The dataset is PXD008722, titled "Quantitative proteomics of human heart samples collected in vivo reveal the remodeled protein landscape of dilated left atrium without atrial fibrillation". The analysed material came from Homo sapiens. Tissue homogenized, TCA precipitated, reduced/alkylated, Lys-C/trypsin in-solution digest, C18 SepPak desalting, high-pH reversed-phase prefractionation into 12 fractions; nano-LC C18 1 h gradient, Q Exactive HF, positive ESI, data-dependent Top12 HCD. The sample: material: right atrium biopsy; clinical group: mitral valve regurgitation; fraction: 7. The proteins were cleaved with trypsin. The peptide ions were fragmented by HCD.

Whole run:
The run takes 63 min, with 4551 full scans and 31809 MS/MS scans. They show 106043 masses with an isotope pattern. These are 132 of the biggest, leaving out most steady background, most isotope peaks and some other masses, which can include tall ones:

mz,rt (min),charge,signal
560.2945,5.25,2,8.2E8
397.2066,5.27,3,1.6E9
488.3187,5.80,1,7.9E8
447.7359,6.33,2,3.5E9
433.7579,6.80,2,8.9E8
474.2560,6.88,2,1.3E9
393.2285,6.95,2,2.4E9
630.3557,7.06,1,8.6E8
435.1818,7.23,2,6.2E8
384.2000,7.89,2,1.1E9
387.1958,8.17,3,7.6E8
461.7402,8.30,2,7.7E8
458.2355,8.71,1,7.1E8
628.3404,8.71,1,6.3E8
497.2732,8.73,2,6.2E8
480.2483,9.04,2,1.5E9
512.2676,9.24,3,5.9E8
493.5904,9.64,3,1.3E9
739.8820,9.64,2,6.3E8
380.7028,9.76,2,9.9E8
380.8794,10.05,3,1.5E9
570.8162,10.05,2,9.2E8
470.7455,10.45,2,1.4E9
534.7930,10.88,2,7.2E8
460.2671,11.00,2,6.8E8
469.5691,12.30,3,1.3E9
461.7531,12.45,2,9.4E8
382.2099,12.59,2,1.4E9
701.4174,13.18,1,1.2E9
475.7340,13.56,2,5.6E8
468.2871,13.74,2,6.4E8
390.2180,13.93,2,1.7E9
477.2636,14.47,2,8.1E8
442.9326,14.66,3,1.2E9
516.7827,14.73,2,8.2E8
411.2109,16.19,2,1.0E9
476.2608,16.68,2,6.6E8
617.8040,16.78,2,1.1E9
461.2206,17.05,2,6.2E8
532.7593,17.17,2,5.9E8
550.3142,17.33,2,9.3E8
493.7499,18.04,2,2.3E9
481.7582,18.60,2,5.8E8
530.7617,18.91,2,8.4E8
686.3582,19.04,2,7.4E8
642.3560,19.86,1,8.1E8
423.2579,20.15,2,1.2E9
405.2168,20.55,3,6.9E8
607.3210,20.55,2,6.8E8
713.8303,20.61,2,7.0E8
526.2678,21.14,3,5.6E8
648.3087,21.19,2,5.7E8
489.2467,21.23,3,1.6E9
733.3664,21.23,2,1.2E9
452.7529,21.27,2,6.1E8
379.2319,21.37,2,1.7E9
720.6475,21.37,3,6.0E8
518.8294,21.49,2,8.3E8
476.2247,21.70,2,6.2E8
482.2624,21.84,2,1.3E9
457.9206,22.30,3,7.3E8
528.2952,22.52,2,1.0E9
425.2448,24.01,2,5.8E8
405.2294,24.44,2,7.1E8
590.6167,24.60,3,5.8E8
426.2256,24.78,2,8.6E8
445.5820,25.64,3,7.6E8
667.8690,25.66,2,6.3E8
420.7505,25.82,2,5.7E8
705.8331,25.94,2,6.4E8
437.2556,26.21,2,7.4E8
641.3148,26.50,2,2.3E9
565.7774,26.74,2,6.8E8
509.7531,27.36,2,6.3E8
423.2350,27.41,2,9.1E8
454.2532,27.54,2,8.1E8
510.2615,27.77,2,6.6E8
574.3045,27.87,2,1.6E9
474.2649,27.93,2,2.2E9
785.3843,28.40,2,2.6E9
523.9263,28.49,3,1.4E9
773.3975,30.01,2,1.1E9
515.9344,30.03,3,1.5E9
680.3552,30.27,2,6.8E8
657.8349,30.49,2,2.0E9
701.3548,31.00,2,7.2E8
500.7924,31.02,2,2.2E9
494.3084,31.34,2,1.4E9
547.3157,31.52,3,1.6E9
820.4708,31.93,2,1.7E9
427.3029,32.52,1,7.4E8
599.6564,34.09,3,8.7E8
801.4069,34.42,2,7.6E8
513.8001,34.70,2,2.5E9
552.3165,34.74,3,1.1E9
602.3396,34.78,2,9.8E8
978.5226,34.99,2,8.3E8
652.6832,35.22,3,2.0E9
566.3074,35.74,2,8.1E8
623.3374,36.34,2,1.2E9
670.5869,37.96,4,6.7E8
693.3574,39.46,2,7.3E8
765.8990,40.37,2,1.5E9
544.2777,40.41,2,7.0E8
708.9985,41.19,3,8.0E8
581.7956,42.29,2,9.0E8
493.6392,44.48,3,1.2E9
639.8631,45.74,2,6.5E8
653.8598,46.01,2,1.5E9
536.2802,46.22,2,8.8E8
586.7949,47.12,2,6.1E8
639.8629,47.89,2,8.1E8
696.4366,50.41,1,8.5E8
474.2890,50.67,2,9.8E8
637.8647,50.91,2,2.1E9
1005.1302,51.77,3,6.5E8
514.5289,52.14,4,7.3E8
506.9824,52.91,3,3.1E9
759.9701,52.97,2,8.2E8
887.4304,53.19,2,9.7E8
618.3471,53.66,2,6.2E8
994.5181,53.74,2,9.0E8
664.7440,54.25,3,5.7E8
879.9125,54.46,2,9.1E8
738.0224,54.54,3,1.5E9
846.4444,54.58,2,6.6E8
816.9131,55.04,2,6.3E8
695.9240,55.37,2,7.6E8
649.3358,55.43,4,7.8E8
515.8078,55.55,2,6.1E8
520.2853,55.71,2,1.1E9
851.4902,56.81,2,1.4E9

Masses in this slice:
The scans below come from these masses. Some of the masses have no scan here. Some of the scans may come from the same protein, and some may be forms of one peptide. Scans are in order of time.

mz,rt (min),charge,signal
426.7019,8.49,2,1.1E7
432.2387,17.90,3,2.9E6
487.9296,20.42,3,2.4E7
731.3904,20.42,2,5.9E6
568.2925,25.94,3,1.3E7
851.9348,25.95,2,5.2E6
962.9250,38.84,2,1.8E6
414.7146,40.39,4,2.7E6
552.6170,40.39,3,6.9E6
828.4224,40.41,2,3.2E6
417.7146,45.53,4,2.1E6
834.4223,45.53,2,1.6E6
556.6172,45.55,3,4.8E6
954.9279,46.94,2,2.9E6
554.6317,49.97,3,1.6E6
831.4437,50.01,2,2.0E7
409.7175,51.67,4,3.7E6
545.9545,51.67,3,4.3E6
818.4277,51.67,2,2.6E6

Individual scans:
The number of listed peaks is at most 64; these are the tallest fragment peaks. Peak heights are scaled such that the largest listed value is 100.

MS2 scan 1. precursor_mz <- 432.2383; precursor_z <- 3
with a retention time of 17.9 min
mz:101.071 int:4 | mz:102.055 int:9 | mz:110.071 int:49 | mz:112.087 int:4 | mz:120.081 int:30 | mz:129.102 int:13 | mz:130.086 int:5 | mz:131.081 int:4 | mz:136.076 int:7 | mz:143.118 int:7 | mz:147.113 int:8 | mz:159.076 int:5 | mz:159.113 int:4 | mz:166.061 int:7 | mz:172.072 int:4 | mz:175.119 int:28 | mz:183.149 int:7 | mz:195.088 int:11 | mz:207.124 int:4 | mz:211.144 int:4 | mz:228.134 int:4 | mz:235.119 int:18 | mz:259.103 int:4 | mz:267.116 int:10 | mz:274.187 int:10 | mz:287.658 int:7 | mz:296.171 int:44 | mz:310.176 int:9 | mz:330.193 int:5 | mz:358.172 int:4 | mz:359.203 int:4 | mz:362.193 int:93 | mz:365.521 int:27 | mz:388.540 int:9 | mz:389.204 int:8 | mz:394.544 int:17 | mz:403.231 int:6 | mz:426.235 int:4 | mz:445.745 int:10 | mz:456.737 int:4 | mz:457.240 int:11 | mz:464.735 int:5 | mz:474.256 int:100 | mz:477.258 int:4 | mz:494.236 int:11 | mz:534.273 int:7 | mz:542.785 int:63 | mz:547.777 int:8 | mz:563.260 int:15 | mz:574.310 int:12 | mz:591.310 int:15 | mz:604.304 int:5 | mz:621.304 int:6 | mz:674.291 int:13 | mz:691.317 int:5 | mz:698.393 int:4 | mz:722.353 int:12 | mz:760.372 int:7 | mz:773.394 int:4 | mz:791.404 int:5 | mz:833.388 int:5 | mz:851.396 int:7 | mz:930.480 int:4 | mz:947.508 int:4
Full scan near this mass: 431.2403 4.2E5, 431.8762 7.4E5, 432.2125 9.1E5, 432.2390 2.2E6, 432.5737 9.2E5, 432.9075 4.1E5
Match: LPHGLGEPYRR
Estimated confidence: confident
Protein: TSC22 domain family protein 4 (TSC22D4, Q9Y3Q8)
Ion assignments:
102.06  immonium E
110.07  immonium H
112.09  immonium R-NH3
136.08  immonium Y
175.12  y1
183.15  a2
195.09  int(HG)
207.12  int(PH-CO)
211.14  b2
228.13  int(GLG)
235.12  int(PH)
287.66  y4-NH3²⁺
296.17  y4²⁺
330.19  b3-H2O
362.19  y9³⁺
389.20  y6²⁺
394.54  y10³⁺
426.24  precursor-H2O³⁺
445.75  y7²⁺
474.26  y8²⁺
477.26  y3-NH3
534.27  y9-NH3²⁺
542.79  y9²⁺
574.31  y4-NH3
591.31  y10²⁺
760.37  y6-NH3
930.48  y8-NH3
947.51  y8

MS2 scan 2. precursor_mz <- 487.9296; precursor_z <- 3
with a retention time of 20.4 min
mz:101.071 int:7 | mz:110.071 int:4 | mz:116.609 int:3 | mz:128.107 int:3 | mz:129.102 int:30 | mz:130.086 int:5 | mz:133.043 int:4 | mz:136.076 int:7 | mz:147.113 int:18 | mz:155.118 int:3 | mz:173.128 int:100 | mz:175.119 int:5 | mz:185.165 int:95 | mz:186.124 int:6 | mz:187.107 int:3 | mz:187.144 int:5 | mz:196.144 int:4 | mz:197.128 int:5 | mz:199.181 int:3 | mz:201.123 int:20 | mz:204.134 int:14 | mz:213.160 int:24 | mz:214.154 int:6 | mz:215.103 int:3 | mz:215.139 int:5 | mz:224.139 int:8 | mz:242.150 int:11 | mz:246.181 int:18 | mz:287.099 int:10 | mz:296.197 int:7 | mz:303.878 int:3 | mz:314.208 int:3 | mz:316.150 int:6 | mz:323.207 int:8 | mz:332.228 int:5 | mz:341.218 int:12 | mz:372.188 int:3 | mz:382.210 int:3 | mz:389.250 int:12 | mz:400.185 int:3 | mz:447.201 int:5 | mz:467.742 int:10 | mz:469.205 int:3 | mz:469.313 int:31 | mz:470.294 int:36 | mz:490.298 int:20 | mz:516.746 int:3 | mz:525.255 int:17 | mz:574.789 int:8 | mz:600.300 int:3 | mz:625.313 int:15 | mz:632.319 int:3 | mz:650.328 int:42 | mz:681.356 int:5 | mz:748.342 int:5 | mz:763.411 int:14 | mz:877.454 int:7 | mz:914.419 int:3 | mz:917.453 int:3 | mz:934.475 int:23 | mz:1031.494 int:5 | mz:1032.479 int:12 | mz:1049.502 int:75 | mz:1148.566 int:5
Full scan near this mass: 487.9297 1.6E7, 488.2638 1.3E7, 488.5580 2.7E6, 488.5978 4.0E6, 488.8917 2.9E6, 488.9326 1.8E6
Match: VITVDGNIC[Carbamidomethyl]TGKGK
Estimated confidence: confident
Protein: NADH dehydrogenase [ubiquinone] 1 alpha subcomplex subunit 10, mitochondrial (NDUFA10, O95299)
Ion assignments:
129.10  y1-H2O
130.09  y1-NH3
133.04  immonium C(cam)
147.11  y1
173.13  int(TV-CO)
185.17  a2
186.12  y2-H2O
187.11  y2-NH3
187.14  int(IT-CO)
197.13  int(IT-H2O)
201.12  int(TV)
204.13  y2
213.16  b2
215.10  int(VD)
215.14  int(IT)
287.10  int(DGN)
296.20  b3-H2O
314.21  b3
316.15  int(TVD)
332.23  y3
382.21  y7²⁺
389.25  y4
400.19  int(DGNI)
447.20  int(C[Carbamidomethyl]TGK)
467.74  y9²⁺
490.30  y5
516.75  y10-NH3²⁺
525.26  y10²⁺
574.79  y11²⁺
625.31  y12²⁺
632.32  y6-H2O
650.33  y6
681.36  b7-H2O
763.41  y7
877.45  y8
917.45  y9-NH3
934.48  y9
1031.49  y10-H2O
1032.48  y10-NH3
1049.50  y10
1148.57  y11

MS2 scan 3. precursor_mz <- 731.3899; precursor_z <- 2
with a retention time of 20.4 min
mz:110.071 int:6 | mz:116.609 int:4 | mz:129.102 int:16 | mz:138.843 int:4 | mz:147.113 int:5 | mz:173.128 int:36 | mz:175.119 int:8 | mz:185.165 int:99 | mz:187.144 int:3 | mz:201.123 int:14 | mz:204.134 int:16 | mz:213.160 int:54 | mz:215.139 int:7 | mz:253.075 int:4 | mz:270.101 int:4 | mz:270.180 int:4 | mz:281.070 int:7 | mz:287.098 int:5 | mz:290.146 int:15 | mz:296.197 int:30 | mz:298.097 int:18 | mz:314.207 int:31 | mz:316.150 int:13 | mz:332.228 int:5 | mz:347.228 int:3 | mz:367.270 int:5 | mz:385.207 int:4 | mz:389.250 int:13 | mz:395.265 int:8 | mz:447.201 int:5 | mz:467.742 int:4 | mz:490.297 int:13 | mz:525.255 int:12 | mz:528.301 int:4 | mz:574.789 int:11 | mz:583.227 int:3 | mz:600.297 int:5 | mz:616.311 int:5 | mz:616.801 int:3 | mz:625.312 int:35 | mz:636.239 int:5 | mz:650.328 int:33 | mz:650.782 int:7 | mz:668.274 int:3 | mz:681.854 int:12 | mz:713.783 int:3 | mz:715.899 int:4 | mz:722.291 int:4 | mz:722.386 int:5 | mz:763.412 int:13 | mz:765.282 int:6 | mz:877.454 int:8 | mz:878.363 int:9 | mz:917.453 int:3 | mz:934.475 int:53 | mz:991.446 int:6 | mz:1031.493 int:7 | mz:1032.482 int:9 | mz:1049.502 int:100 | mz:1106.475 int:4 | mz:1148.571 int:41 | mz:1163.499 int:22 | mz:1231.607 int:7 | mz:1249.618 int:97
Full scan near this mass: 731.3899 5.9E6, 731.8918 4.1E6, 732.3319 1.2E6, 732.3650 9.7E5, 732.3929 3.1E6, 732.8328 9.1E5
The same neutral mass as scan 2, at another charge and at about the same time. The peaks in common include that scan's y8, y9, y9²⁺, y10, y10²⁺, y11, y11²⁺ and y12²⁺.
Match: VITVDGNIC[Carbamidomethyl]TGKGK
Estimated confidence: confident
Protein: NADH dehydrogenase [ubiquinone] 1 alpha subcomplex subunit 10, mitochondrial (NDUFA10, O95299)
Ion assignments:
129.10  y1-H2O
147.11  y1
173.13  int(TV-CO)
185.17  a2
187.14  int(IT-CO)
201.12  int(TV)
204.13  y2
213.16  b2
215.14  int(IT)
287.10  int(DGN)
296.20  b3-H2O
314.21  b3
316.15  int(TVD)
332.23  y3
389.25  y4
395.27  b4-H2O
447.20  int(C[Carbamidomethyl]TGK)
467.74  y9²⁺
490.30  y5
525.26  y10²⁺
528.30  b5
574.79  y11²⁺
616.31  y12-H2O²⁺
616.80  y12-NH3²⁺
625.31  y12²⁺
650.33  y6
681.85  y13²⁺
722.39  precursor-H2O²⁺
763.41  y7
877.45  y8
917.45  y9-NH3
934.48  y9
1031.49  y10-H2O
1032.48  y10-NH3
1049.50  y10
1148.57  y11
1231.61  y12-H2O
1249.62  y12

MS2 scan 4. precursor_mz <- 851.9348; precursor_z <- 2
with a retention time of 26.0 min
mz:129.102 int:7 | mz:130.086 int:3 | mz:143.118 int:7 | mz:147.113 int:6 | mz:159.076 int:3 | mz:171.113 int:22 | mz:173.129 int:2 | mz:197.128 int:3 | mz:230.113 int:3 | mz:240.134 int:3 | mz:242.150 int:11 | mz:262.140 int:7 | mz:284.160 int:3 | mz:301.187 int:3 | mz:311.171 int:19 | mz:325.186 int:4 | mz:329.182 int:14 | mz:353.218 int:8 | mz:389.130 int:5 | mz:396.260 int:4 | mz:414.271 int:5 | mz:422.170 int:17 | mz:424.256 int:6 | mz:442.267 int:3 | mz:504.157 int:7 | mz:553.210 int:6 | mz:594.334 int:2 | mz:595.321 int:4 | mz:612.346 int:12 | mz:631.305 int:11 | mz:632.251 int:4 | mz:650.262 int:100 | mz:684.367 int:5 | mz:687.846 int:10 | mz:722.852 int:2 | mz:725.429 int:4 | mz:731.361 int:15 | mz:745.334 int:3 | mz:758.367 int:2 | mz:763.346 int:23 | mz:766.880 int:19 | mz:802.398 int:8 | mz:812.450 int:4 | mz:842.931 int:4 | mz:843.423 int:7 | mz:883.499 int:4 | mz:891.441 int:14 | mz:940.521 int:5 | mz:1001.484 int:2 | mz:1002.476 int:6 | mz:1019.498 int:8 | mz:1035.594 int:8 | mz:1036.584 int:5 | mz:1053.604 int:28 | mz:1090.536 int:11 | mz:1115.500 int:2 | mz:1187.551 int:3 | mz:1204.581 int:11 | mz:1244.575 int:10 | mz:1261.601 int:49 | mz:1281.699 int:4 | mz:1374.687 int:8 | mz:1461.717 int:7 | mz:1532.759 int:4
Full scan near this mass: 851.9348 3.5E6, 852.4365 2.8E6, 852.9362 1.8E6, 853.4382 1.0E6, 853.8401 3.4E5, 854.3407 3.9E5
Match: VAASIGNAQKLPMC[Carbamidomethyl]DK
Estimated confidence: confident
Protein: PDZ and LIM domain protein 1 (PDLIM1, O00151)
Ion assignments:
129.10  y1-H2O
130.09  y1-NH3
143.12  a2
147.11  y1
159.08  int(AS)
171.11  b2
230.11  int(AAS)
242.15  b3
262.14  y2
301.19  a4
311.17  b4-H2O
329.18  b4
389.13  int(PMC[Carbamidomethyl])
414.27  a5
422.17  y3
424.26  b5-H2O
442.27  b5
504.16  int(PMC[Carbamidomethyl]D)
553.21  y4
595.32  b7-H2O
631.31  y11²⁺
632.25  y5-H2O
650.26  y5
684.37  b8
687.85  y12²⁺
722.85  y13-NH3²⁺
731.36  y13²⁺
745.33  y6-H2O
758.37  y14-NH3²⁺
763.35  y6
766.88  y14²⁺
802.40  y15²⁺
842.93  precursor-H2O²⁺
843.42  precursor-NH3²⁺
891.44  y7
940.52  b10
1001.48  y8-H2O
1002.48  y8-NH3
1019.50  y8
1035.59  b11-H2O
1036.58  b11-NH3
1053.60  b11
1090.54  y9
1187.55  y10-NH3
1204.58  y10
1244.58  y11-NH3
1261.60  y11
1281.70  b13
1374.69  y12
1461.72  y13
1532.76  y14

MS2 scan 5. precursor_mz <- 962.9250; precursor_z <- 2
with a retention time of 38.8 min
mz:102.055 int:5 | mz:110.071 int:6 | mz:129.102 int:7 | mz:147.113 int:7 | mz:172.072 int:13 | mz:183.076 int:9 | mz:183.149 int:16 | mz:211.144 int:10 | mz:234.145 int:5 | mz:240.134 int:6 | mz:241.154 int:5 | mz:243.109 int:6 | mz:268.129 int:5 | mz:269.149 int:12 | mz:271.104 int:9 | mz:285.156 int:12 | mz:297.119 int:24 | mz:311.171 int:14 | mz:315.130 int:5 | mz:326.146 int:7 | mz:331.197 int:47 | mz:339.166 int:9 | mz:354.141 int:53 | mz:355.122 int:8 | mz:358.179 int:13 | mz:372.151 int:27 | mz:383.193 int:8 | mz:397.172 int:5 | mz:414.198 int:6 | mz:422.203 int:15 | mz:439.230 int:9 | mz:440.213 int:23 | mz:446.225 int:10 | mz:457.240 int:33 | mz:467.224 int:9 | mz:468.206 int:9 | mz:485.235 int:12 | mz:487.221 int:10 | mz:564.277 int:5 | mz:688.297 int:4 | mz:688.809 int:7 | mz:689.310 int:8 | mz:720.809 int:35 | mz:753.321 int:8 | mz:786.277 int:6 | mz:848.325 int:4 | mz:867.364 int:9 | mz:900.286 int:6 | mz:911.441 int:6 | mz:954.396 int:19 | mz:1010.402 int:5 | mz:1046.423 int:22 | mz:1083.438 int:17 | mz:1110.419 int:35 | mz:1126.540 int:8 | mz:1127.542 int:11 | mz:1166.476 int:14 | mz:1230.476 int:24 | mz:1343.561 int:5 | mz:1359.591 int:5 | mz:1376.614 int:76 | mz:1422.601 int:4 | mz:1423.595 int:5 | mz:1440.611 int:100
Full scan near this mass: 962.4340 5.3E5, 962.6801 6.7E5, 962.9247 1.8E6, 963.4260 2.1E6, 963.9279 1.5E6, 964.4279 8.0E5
Match: EANGLPIM[Oxidation]ESNC[Carbamidomethyl]FDPSK
Estimated confidence: confident
Protein: NADH dehydrogenase [ubiquinone] 1 beta subcomplex subunit 11, mitochondrial (NDUFB11, Q9NX14)
Ion assignments:
102.06  a1
129.10  y1-H2O
147.11  y1
172.07  int(NG)
183.08  b2-H2O
183.15  int(LP-CO)
211.14  int(LP)
234.15  y2
243.11  int(ANG)
285.16  int(NGL)
297.12  b3-H2O
315.13  b3
331.20  y3
354.14  b4-H2O
355.12  b4-NH3
358.18  int(PIM[Oxidation])
372.15  b4
446.23  y4
457.24  a5
467.22  b5-H2O
468.21  b5-NH3
485.24  b5
487.22  int(PIM[Oxidation]E)
564.28  b6-H2O
688.30  int(PIM[Oxidation]ESN)
688.81  y12-CH4SO²⁺
689.31  y12-CH4SO²⁺ 13C
720.81  y12²⁺
753.32  y6
867.36  y7
954.40  y8
1083.44  y9
1166.48  y10-CH4SO
1230.48  y10
1343.56  y11
1376.61  y12-CH4SO
1422.60  y12-H2O
1423.60  y12-NH3
1440.61  y12

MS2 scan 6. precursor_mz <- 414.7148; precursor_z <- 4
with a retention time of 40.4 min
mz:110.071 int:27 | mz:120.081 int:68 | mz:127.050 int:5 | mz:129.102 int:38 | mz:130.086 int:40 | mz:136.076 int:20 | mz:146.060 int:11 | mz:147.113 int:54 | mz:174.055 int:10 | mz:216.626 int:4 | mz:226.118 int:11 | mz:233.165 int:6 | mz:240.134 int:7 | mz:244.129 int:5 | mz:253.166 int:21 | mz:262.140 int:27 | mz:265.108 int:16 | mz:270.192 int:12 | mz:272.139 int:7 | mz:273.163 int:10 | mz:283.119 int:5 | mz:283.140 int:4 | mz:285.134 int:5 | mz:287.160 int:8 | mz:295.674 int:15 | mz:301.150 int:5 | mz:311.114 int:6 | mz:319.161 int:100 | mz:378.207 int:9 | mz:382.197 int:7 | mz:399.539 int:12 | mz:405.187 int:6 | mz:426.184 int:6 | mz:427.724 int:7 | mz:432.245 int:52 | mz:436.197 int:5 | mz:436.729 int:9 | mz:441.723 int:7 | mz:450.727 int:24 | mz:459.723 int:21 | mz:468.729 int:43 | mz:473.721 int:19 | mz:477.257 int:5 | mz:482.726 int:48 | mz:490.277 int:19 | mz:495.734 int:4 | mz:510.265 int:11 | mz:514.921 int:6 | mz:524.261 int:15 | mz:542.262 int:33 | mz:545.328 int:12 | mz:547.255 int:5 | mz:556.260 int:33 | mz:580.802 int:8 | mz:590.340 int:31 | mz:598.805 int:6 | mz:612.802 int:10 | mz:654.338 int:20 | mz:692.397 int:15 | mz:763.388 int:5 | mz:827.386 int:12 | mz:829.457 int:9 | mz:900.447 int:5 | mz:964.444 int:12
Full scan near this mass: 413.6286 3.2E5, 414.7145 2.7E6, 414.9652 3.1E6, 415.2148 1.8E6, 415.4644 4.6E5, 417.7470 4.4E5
Match: LRYGM[Oxidation]W[Trp->Kynurenin]HFLLGDK
Estimated confidence: fairly confident
Protein: NADH dehydrogenase [ubiquinone] 1 alpha subcomplex subunit 10, mitochondrial (NDUFA10, O95299)
Ion assignments:
110.07  immonium H
120.08  immonium F
129.10  y1-H2O
130.09  y1-NH3
136.08  immonium Y
147.11  y1
216.63  y4²⁺
244.13  y2-H2O
253.17  b2-NH3
262.14  y2
270.19  b2
285.13  int(HF)
301.15  y3-H2O
319.16  y3
405.19  b6-H2O²⁺
432.25  y4
473.72  b7-H2O²⁺
482.73  b7²⁺
490.28  b4
510.27  y8²⁺
514.92  y12³⁺
545.33  y5
547.26  b8-H2O²⁺
556.26  b8²⁺
612.80  b9²⁺
692.40  y6
763.39  b6-CH4SO
827.39  b6
829.46  y7
900.45  b7-CH4SO
964.44  b7

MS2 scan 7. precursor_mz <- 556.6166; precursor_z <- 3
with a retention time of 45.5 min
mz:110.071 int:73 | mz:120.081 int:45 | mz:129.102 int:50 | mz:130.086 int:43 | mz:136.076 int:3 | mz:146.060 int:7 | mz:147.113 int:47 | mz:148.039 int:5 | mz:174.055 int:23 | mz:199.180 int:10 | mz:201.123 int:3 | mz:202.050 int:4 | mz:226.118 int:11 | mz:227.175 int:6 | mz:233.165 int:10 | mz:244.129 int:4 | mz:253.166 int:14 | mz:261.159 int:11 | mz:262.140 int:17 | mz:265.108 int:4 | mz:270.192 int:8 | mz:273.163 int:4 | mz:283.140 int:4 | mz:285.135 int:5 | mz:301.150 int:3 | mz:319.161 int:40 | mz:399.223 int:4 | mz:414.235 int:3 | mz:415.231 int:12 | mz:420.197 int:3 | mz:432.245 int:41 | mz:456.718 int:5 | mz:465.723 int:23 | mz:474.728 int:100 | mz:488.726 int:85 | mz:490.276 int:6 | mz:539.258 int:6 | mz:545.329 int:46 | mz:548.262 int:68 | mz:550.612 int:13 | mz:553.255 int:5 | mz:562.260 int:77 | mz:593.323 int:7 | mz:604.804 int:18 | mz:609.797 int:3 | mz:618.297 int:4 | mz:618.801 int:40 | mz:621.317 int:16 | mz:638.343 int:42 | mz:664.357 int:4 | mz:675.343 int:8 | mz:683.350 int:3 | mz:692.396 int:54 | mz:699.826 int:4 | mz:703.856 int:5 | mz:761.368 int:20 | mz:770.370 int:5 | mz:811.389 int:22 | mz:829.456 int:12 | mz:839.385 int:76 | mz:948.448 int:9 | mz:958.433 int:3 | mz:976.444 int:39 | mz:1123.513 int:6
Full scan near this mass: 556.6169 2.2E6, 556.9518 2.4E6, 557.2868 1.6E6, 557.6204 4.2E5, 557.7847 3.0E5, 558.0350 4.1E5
Compared with scan 6, the neutral mass is about 12.00 Da heavier. The peaks in common include scan 6's b4, y1, y2, y3, y4, y5, y6 and y7. Moved by the same mass, divided by the ion's charge: scan 6's b6 to 839.39, b7 to 976.44, b7²⁺ to 488.73, b8²⁺ to 562.26, b9²⁺ to 618.80.
Match: LRYGMW[Dioxidation]HFLLGDK
Estimated confidence: fairly confident
Protein: NADH dehydrogenase [ubiquinone] 1 alpha subcomplex subunit 10, mitochondrial (NDUFA10, O95299)
Ion assignments:
110.07  immonium H
120.08  immonium F
129.10  y1-H2O
130.09  y1-NH3
136.08  immonium Y
147.11  y1
199.18  int(LL-CO)
227.18  int(LL)
233.17  int(FL-CO)
244.13  y2-H2O
253.17  b2-NH3
261.16  int(FL)
262.14  y2
270.19  b2
285.14  int(HF)
301.15  y3-H2O
319.16  y3
399.22  int(LLGD)
414.24  y4-H2O
415.23  y7²⁺
420.20  b6²⁺
432.25  y4
488.73  b7²⁺
490.28  b4
545.33  y5
550.61  precursor-H2O³⁺
553.26  b8-H2O²⁺
562.26  b8²⁺
593.32  a5
609.80  b9-H2O²⁺
618.30  y10²⁺
618.80  b9²⁺
621.32  b5
675.34  b10²⁺
692.40  y6
699.83  y11²⁺
703.86  b11²⁺
761.37  b12²⁺
811.39  a6
829.46  y7
839.39  b6
948.45  a7
958.43  b7-H2O
976.44  b7
1123.51  b8

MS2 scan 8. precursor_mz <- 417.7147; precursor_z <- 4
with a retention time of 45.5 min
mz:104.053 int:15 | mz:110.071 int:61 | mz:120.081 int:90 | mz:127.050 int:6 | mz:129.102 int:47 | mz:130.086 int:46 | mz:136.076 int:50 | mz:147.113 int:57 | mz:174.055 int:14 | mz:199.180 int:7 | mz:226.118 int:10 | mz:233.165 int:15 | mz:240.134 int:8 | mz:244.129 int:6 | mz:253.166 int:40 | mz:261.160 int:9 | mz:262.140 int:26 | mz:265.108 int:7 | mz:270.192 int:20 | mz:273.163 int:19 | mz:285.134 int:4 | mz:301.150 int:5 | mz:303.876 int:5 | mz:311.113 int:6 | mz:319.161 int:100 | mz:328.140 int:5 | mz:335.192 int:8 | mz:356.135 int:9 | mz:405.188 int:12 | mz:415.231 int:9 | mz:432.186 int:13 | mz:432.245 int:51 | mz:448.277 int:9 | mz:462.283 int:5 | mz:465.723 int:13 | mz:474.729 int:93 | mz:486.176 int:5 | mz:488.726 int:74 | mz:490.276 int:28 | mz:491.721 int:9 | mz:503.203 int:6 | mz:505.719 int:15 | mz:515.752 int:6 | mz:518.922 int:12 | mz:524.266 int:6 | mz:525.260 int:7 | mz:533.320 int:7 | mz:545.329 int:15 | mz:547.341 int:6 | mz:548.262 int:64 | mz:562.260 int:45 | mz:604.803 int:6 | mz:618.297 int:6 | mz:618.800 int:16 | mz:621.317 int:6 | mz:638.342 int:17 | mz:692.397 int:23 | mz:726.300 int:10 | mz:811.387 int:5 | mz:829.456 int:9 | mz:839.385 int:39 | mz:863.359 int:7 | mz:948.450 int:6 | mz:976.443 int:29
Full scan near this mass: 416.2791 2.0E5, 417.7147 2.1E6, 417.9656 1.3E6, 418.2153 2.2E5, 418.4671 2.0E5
The same neutral mass as scan 7, in a different charge state and at about the same time. Shared peaks include scan 7's y2, y3, y4, y5, y6, y7, y7²⁺ and y10²⁺.
Match: LRYGMW[Dioxidation]HFLLGDK
Estimated confidence: fairly confident
Protein: NADH dehydrogenase [ubiquinone] 1 alpha subcomplex subunit 10, mitochondrial (NDUFA10, O95299)
Ion assignments:
104.05  immonium M
110.07  immonium H
120.08  immonium F
129.10  y1-H2O
130.09  y1-NH3
136.08  immonium Y
147.11  y1
233.17  int(FL-CO)
244.13  y2-H2O
253.17  b2-NH3
261.16  int(FL)
262.14  y2
270.19  b2
285.13  int(HF)
301.15  y3-H2O
319.16  y3
328.14  int(W[Dioxidation]H-CO)
356.14  int(W[Dioxidation]H)
415.23  y7²⁺
432.25  y4
462.28  a4
488.73  b7²⁺
490.28  b4
503.20  int(W[Dioxidation]HF)
515.75  y8-NH3²⁺
518.92  y12³⁺
524.27  y8²⁺
545.33  y5
562.26  b8²⁺
618.30  y10²⁺
618.80  b9²⁺
621.32  b5
692.40  y6
811.39  a6
829.46  y7
839.39  b6
948.45  a7
976.44  b7

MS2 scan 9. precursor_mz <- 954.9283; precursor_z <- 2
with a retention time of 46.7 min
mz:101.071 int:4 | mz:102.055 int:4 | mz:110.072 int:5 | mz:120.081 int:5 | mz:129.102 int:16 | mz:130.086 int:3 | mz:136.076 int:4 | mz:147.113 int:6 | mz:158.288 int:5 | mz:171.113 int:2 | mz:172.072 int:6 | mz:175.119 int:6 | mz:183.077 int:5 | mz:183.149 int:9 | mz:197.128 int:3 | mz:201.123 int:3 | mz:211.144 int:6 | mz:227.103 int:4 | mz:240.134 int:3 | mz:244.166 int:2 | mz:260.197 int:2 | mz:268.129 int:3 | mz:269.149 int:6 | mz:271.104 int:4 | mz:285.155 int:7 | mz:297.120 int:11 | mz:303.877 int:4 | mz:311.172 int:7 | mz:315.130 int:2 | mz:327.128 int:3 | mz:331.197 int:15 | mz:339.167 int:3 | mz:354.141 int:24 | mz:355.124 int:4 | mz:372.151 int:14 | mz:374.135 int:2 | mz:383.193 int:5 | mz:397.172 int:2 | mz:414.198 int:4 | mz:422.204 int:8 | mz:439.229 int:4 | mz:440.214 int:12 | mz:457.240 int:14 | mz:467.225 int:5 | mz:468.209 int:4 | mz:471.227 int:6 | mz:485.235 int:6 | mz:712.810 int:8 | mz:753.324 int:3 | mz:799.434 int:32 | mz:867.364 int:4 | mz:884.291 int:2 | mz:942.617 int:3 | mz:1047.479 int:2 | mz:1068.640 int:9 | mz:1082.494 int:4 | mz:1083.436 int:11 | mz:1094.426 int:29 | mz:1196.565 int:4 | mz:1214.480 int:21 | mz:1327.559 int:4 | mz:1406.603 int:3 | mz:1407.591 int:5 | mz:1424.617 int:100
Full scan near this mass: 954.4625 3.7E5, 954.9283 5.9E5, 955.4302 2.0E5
Relative to scan 5, this peptide measures about 15.99 Da lighter. Recurring here: scan 5's b3, b4, b5, y1, y3, y6, y7 and y9. Moved by the same mass, divided by the ion's charge: that scan's y10 to 1214.48, y11 to 1327.56, y12 to 1424.62, y12²⁺ to 712.81.
Match: EANGLPIMESNC[Carbamidomethyl]FDPSK
Estimated confidence: confident
Protein: NADH dehydrogenase [ubiquinone] 1 beta subcomplex subunit 11, mitochondrial (NDUFB11, Q9NX14)
Ion assignments:
102.06  a1
120.08  immonium F
129.10  y1-H2O
130.09  y1-NH3
147.11  y1
171.11  int(GL)
172.07  int(NG)
183.08  b2-H2O
183.15  int(LP-CO)
211.14  int(LP)
285.16  int(NGL)
297.12  b3-H2O
315.13  b3
331.20  y3
354.14  b4-H2O
355.12  b4-NH3
372.15  b4
457.24  a5
467.23  b5-H2O
468.21  b5-NH3
471.23  int(PIME)
485.24  b5
712.81  y12²⁺
753.32  y6
867.36  y7
1083.44  y9
1214.48  y10
1327.56  y11
1406.60  y12-H2O
1407.59  y12-NH3
1424.62  y12

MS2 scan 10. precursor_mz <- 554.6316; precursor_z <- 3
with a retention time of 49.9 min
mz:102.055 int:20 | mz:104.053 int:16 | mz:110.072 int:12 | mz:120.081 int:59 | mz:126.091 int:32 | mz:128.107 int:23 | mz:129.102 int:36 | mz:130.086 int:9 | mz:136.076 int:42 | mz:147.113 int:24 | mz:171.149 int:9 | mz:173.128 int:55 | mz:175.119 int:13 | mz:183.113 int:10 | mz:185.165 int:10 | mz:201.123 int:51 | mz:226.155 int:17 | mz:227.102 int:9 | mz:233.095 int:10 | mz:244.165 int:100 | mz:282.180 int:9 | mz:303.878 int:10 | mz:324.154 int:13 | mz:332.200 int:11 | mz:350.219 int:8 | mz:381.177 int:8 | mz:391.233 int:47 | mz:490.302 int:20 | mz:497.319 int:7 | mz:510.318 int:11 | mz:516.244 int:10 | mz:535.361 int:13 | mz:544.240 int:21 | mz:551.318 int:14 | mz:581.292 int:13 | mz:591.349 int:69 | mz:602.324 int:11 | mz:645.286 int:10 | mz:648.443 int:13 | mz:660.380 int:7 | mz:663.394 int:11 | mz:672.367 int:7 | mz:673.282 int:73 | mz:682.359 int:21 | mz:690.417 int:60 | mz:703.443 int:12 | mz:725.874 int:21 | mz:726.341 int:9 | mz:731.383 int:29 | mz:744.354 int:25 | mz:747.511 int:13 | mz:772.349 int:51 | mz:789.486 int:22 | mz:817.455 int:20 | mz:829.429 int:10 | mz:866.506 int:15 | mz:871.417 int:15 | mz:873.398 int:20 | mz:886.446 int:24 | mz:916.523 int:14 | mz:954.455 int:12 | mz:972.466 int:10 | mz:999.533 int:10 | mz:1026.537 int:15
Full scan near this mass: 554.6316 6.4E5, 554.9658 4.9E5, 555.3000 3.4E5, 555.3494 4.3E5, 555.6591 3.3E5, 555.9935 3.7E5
Match: VTPPEGYEVVTVFPK
Estimated confidence: confident
Protein: PDZ and LIM domain protein 1 (PDLIM1, O00151)
Ion assignments:
102.06  immonium E
120.08  immonium F
129.10  y1-H2O
130.09  y1-NH3
136.08  immonium Y
147.11  y1
173.13  a2
183.11  b2-H2O
201.12  b2
226.16  y2-H2O
227.10  int(PE)
244.17  y2
324.15  int(PPE)
381.18  int(PPEG)
391.23  y3
490.30  y4
544.24  int(PPEGY)
581.29  b6
591.35  y5
673.28  int(PPEGYE)
690.42  y6
726.34  b7-H2O
731.38  y13²⁺
744.35  b7
789.49  y7
873.40  b8
954.46  b9-H2O
972.47  b9
Apparently also in the isolation window: VLHPLEGAVVIIFKK (3+, m/z 555.02): b3 350.22, y4 535.36, y5 648.44, y6 747.51, b8 817.46, b9 916.52

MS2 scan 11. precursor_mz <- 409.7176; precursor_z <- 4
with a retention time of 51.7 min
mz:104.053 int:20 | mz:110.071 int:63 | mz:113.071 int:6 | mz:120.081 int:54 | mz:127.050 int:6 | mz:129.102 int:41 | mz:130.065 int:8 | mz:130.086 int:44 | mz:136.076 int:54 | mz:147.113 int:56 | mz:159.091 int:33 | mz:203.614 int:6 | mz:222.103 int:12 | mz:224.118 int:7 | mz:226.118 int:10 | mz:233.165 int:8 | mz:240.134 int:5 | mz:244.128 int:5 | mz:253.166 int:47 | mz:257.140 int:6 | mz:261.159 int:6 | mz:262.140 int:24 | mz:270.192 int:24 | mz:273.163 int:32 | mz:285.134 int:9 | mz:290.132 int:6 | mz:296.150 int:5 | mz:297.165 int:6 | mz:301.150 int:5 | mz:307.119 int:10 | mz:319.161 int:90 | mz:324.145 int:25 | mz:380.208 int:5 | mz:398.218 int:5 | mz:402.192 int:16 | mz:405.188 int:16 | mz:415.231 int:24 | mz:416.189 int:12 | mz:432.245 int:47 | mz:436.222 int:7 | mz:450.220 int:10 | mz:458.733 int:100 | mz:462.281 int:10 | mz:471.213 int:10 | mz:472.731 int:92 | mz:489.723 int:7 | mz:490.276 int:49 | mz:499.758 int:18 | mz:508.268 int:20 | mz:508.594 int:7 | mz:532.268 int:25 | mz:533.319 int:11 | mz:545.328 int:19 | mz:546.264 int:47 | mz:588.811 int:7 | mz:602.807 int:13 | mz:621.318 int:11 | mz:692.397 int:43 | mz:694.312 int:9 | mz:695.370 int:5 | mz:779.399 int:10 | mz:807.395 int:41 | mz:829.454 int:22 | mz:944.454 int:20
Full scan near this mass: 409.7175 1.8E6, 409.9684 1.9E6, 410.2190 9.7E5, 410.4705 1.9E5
Against scan 7, the neutral mass is about 31.99 Da lighter. Recurring here: that scan's y1, y2, y3, y4, y5, y6, y7 and y7²⁺. Shifted by that mass, divided by the ion's charge: scan 7's b6 to 807.40, b7 to 944.45, b7²⁺ to 472.73, b8²⁺ to 546.26, b9²⁺ to 602.81.
Match: LRYGMWHFLLGDK
Estimated confidence: confident
Protein: NADH dehydrogenase [ubiquinone] 1 alpha subcomplex subunit 10, mitochondrial (NDUFA10, O95299)
Ion assignments:
104.05  immonium M
110.07  immonium H
120.08  immonium F
129.10  y1-H2O
130.09  y1-NH3
136.08  immonium Y
147.11  y1
159.09  immonium W
233.17  int(FL-CO)
244.13  y2-H2O
253.17  b2-NH3
257.14  int(HF-CO)
261.16  int(FL)
262.14  y2
270.19  b2
285.13  int(HF)
296.15  int(WH-CO)
301.15  y3-H2O
319.16  y3
324.15  int(WH)
398.22  int(HFL)
415.23  y7²⁺
432.25  y4
462.28  a4
471.21  int(WHF)
472.73  b7²⁺
490.28  b4
499.76  y8-NH3²⁺
508.27  y8²⁺
545.33  y5
546.26  b8²⁺
602.81  b9²⁺
621.32  b5
692.40  y6
779.40  a6
807.40  b6
829.45  y7
944.45  b7

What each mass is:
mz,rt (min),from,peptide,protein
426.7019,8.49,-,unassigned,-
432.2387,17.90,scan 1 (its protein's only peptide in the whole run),LPHGLGEPYRR,TSC22D4 (rests on one peptide)
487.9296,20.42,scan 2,VITVDGNIC[Carbamidomethyl]TGKGK,NDUFA10
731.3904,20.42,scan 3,VITVDGNIC[Carbamidomethyl]TGKGK,NDUFA10
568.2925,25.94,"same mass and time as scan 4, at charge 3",VAASIGNAQKLPMC[Carbamidomethyl]DK,PDLIM1
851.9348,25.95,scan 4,VAASIGNAQKLPMC[Carbamidomethyl]DK,PDLIM1
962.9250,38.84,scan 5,EANGLPIM[Oxidation]ESNC[Carbamidomethyl]FDPSK,NDUFB11
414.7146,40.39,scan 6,LRYGM[Oxidation]W[Trp->Kynurenin]HFLLGDK,NDUFA10
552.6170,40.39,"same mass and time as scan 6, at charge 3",LRYGM[Oxidation]W[Trp->Kynurenin]HFLLGDK,NDUFA10
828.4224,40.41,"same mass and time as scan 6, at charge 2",LRYGM[Oxidation]W[Trp->Kynurenin]HFLLGDK,NDUFA10
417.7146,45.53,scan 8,LRYGMW[Dioxidation]HFLLGDK,NDUFA10
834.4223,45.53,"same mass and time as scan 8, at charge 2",LRYGMW[Dioxidation]HFLLGDK,NDUFA10
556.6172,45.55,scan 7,LRYGMW[Dioxidation]HFLLGDK,NDUFA10
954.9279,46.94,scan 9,EANGLPIMESNC[Carbamidomethyl]FDPSK,NDUFB11
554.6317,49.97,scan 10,VTPPEGYEVVTVFPK,PDLIM1
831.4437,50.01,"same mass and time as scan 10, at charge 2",VTPPEGYEVVTVFPK,PDLIM1
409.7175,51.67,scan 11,LRYGMWHFLLGDK,NDUFA10
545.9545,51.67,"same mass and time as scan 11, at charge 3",LRYGMWHFLLGDK,NDUFA10
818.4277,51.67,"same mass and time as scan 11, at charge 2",LRYGMWHFLLGDK,NDUFA10

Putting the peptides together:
- Scans 2, 3, 6, 7, 8 and 11: 2 peptides of NADH dehydrogenase [ubiquinone] 1 alpha subcomplex subunit 10, mitochondrial (NDUFA10, O95299). These scans cover residues 36-48 and 59-72 of its 355 residues.
- Scans 4 and 10: 2 peptides of PDZ and LIM domain protein 1 (PDLIM1, O00151). These scans cover residues 247-262 and 315-329 of its 329 residues.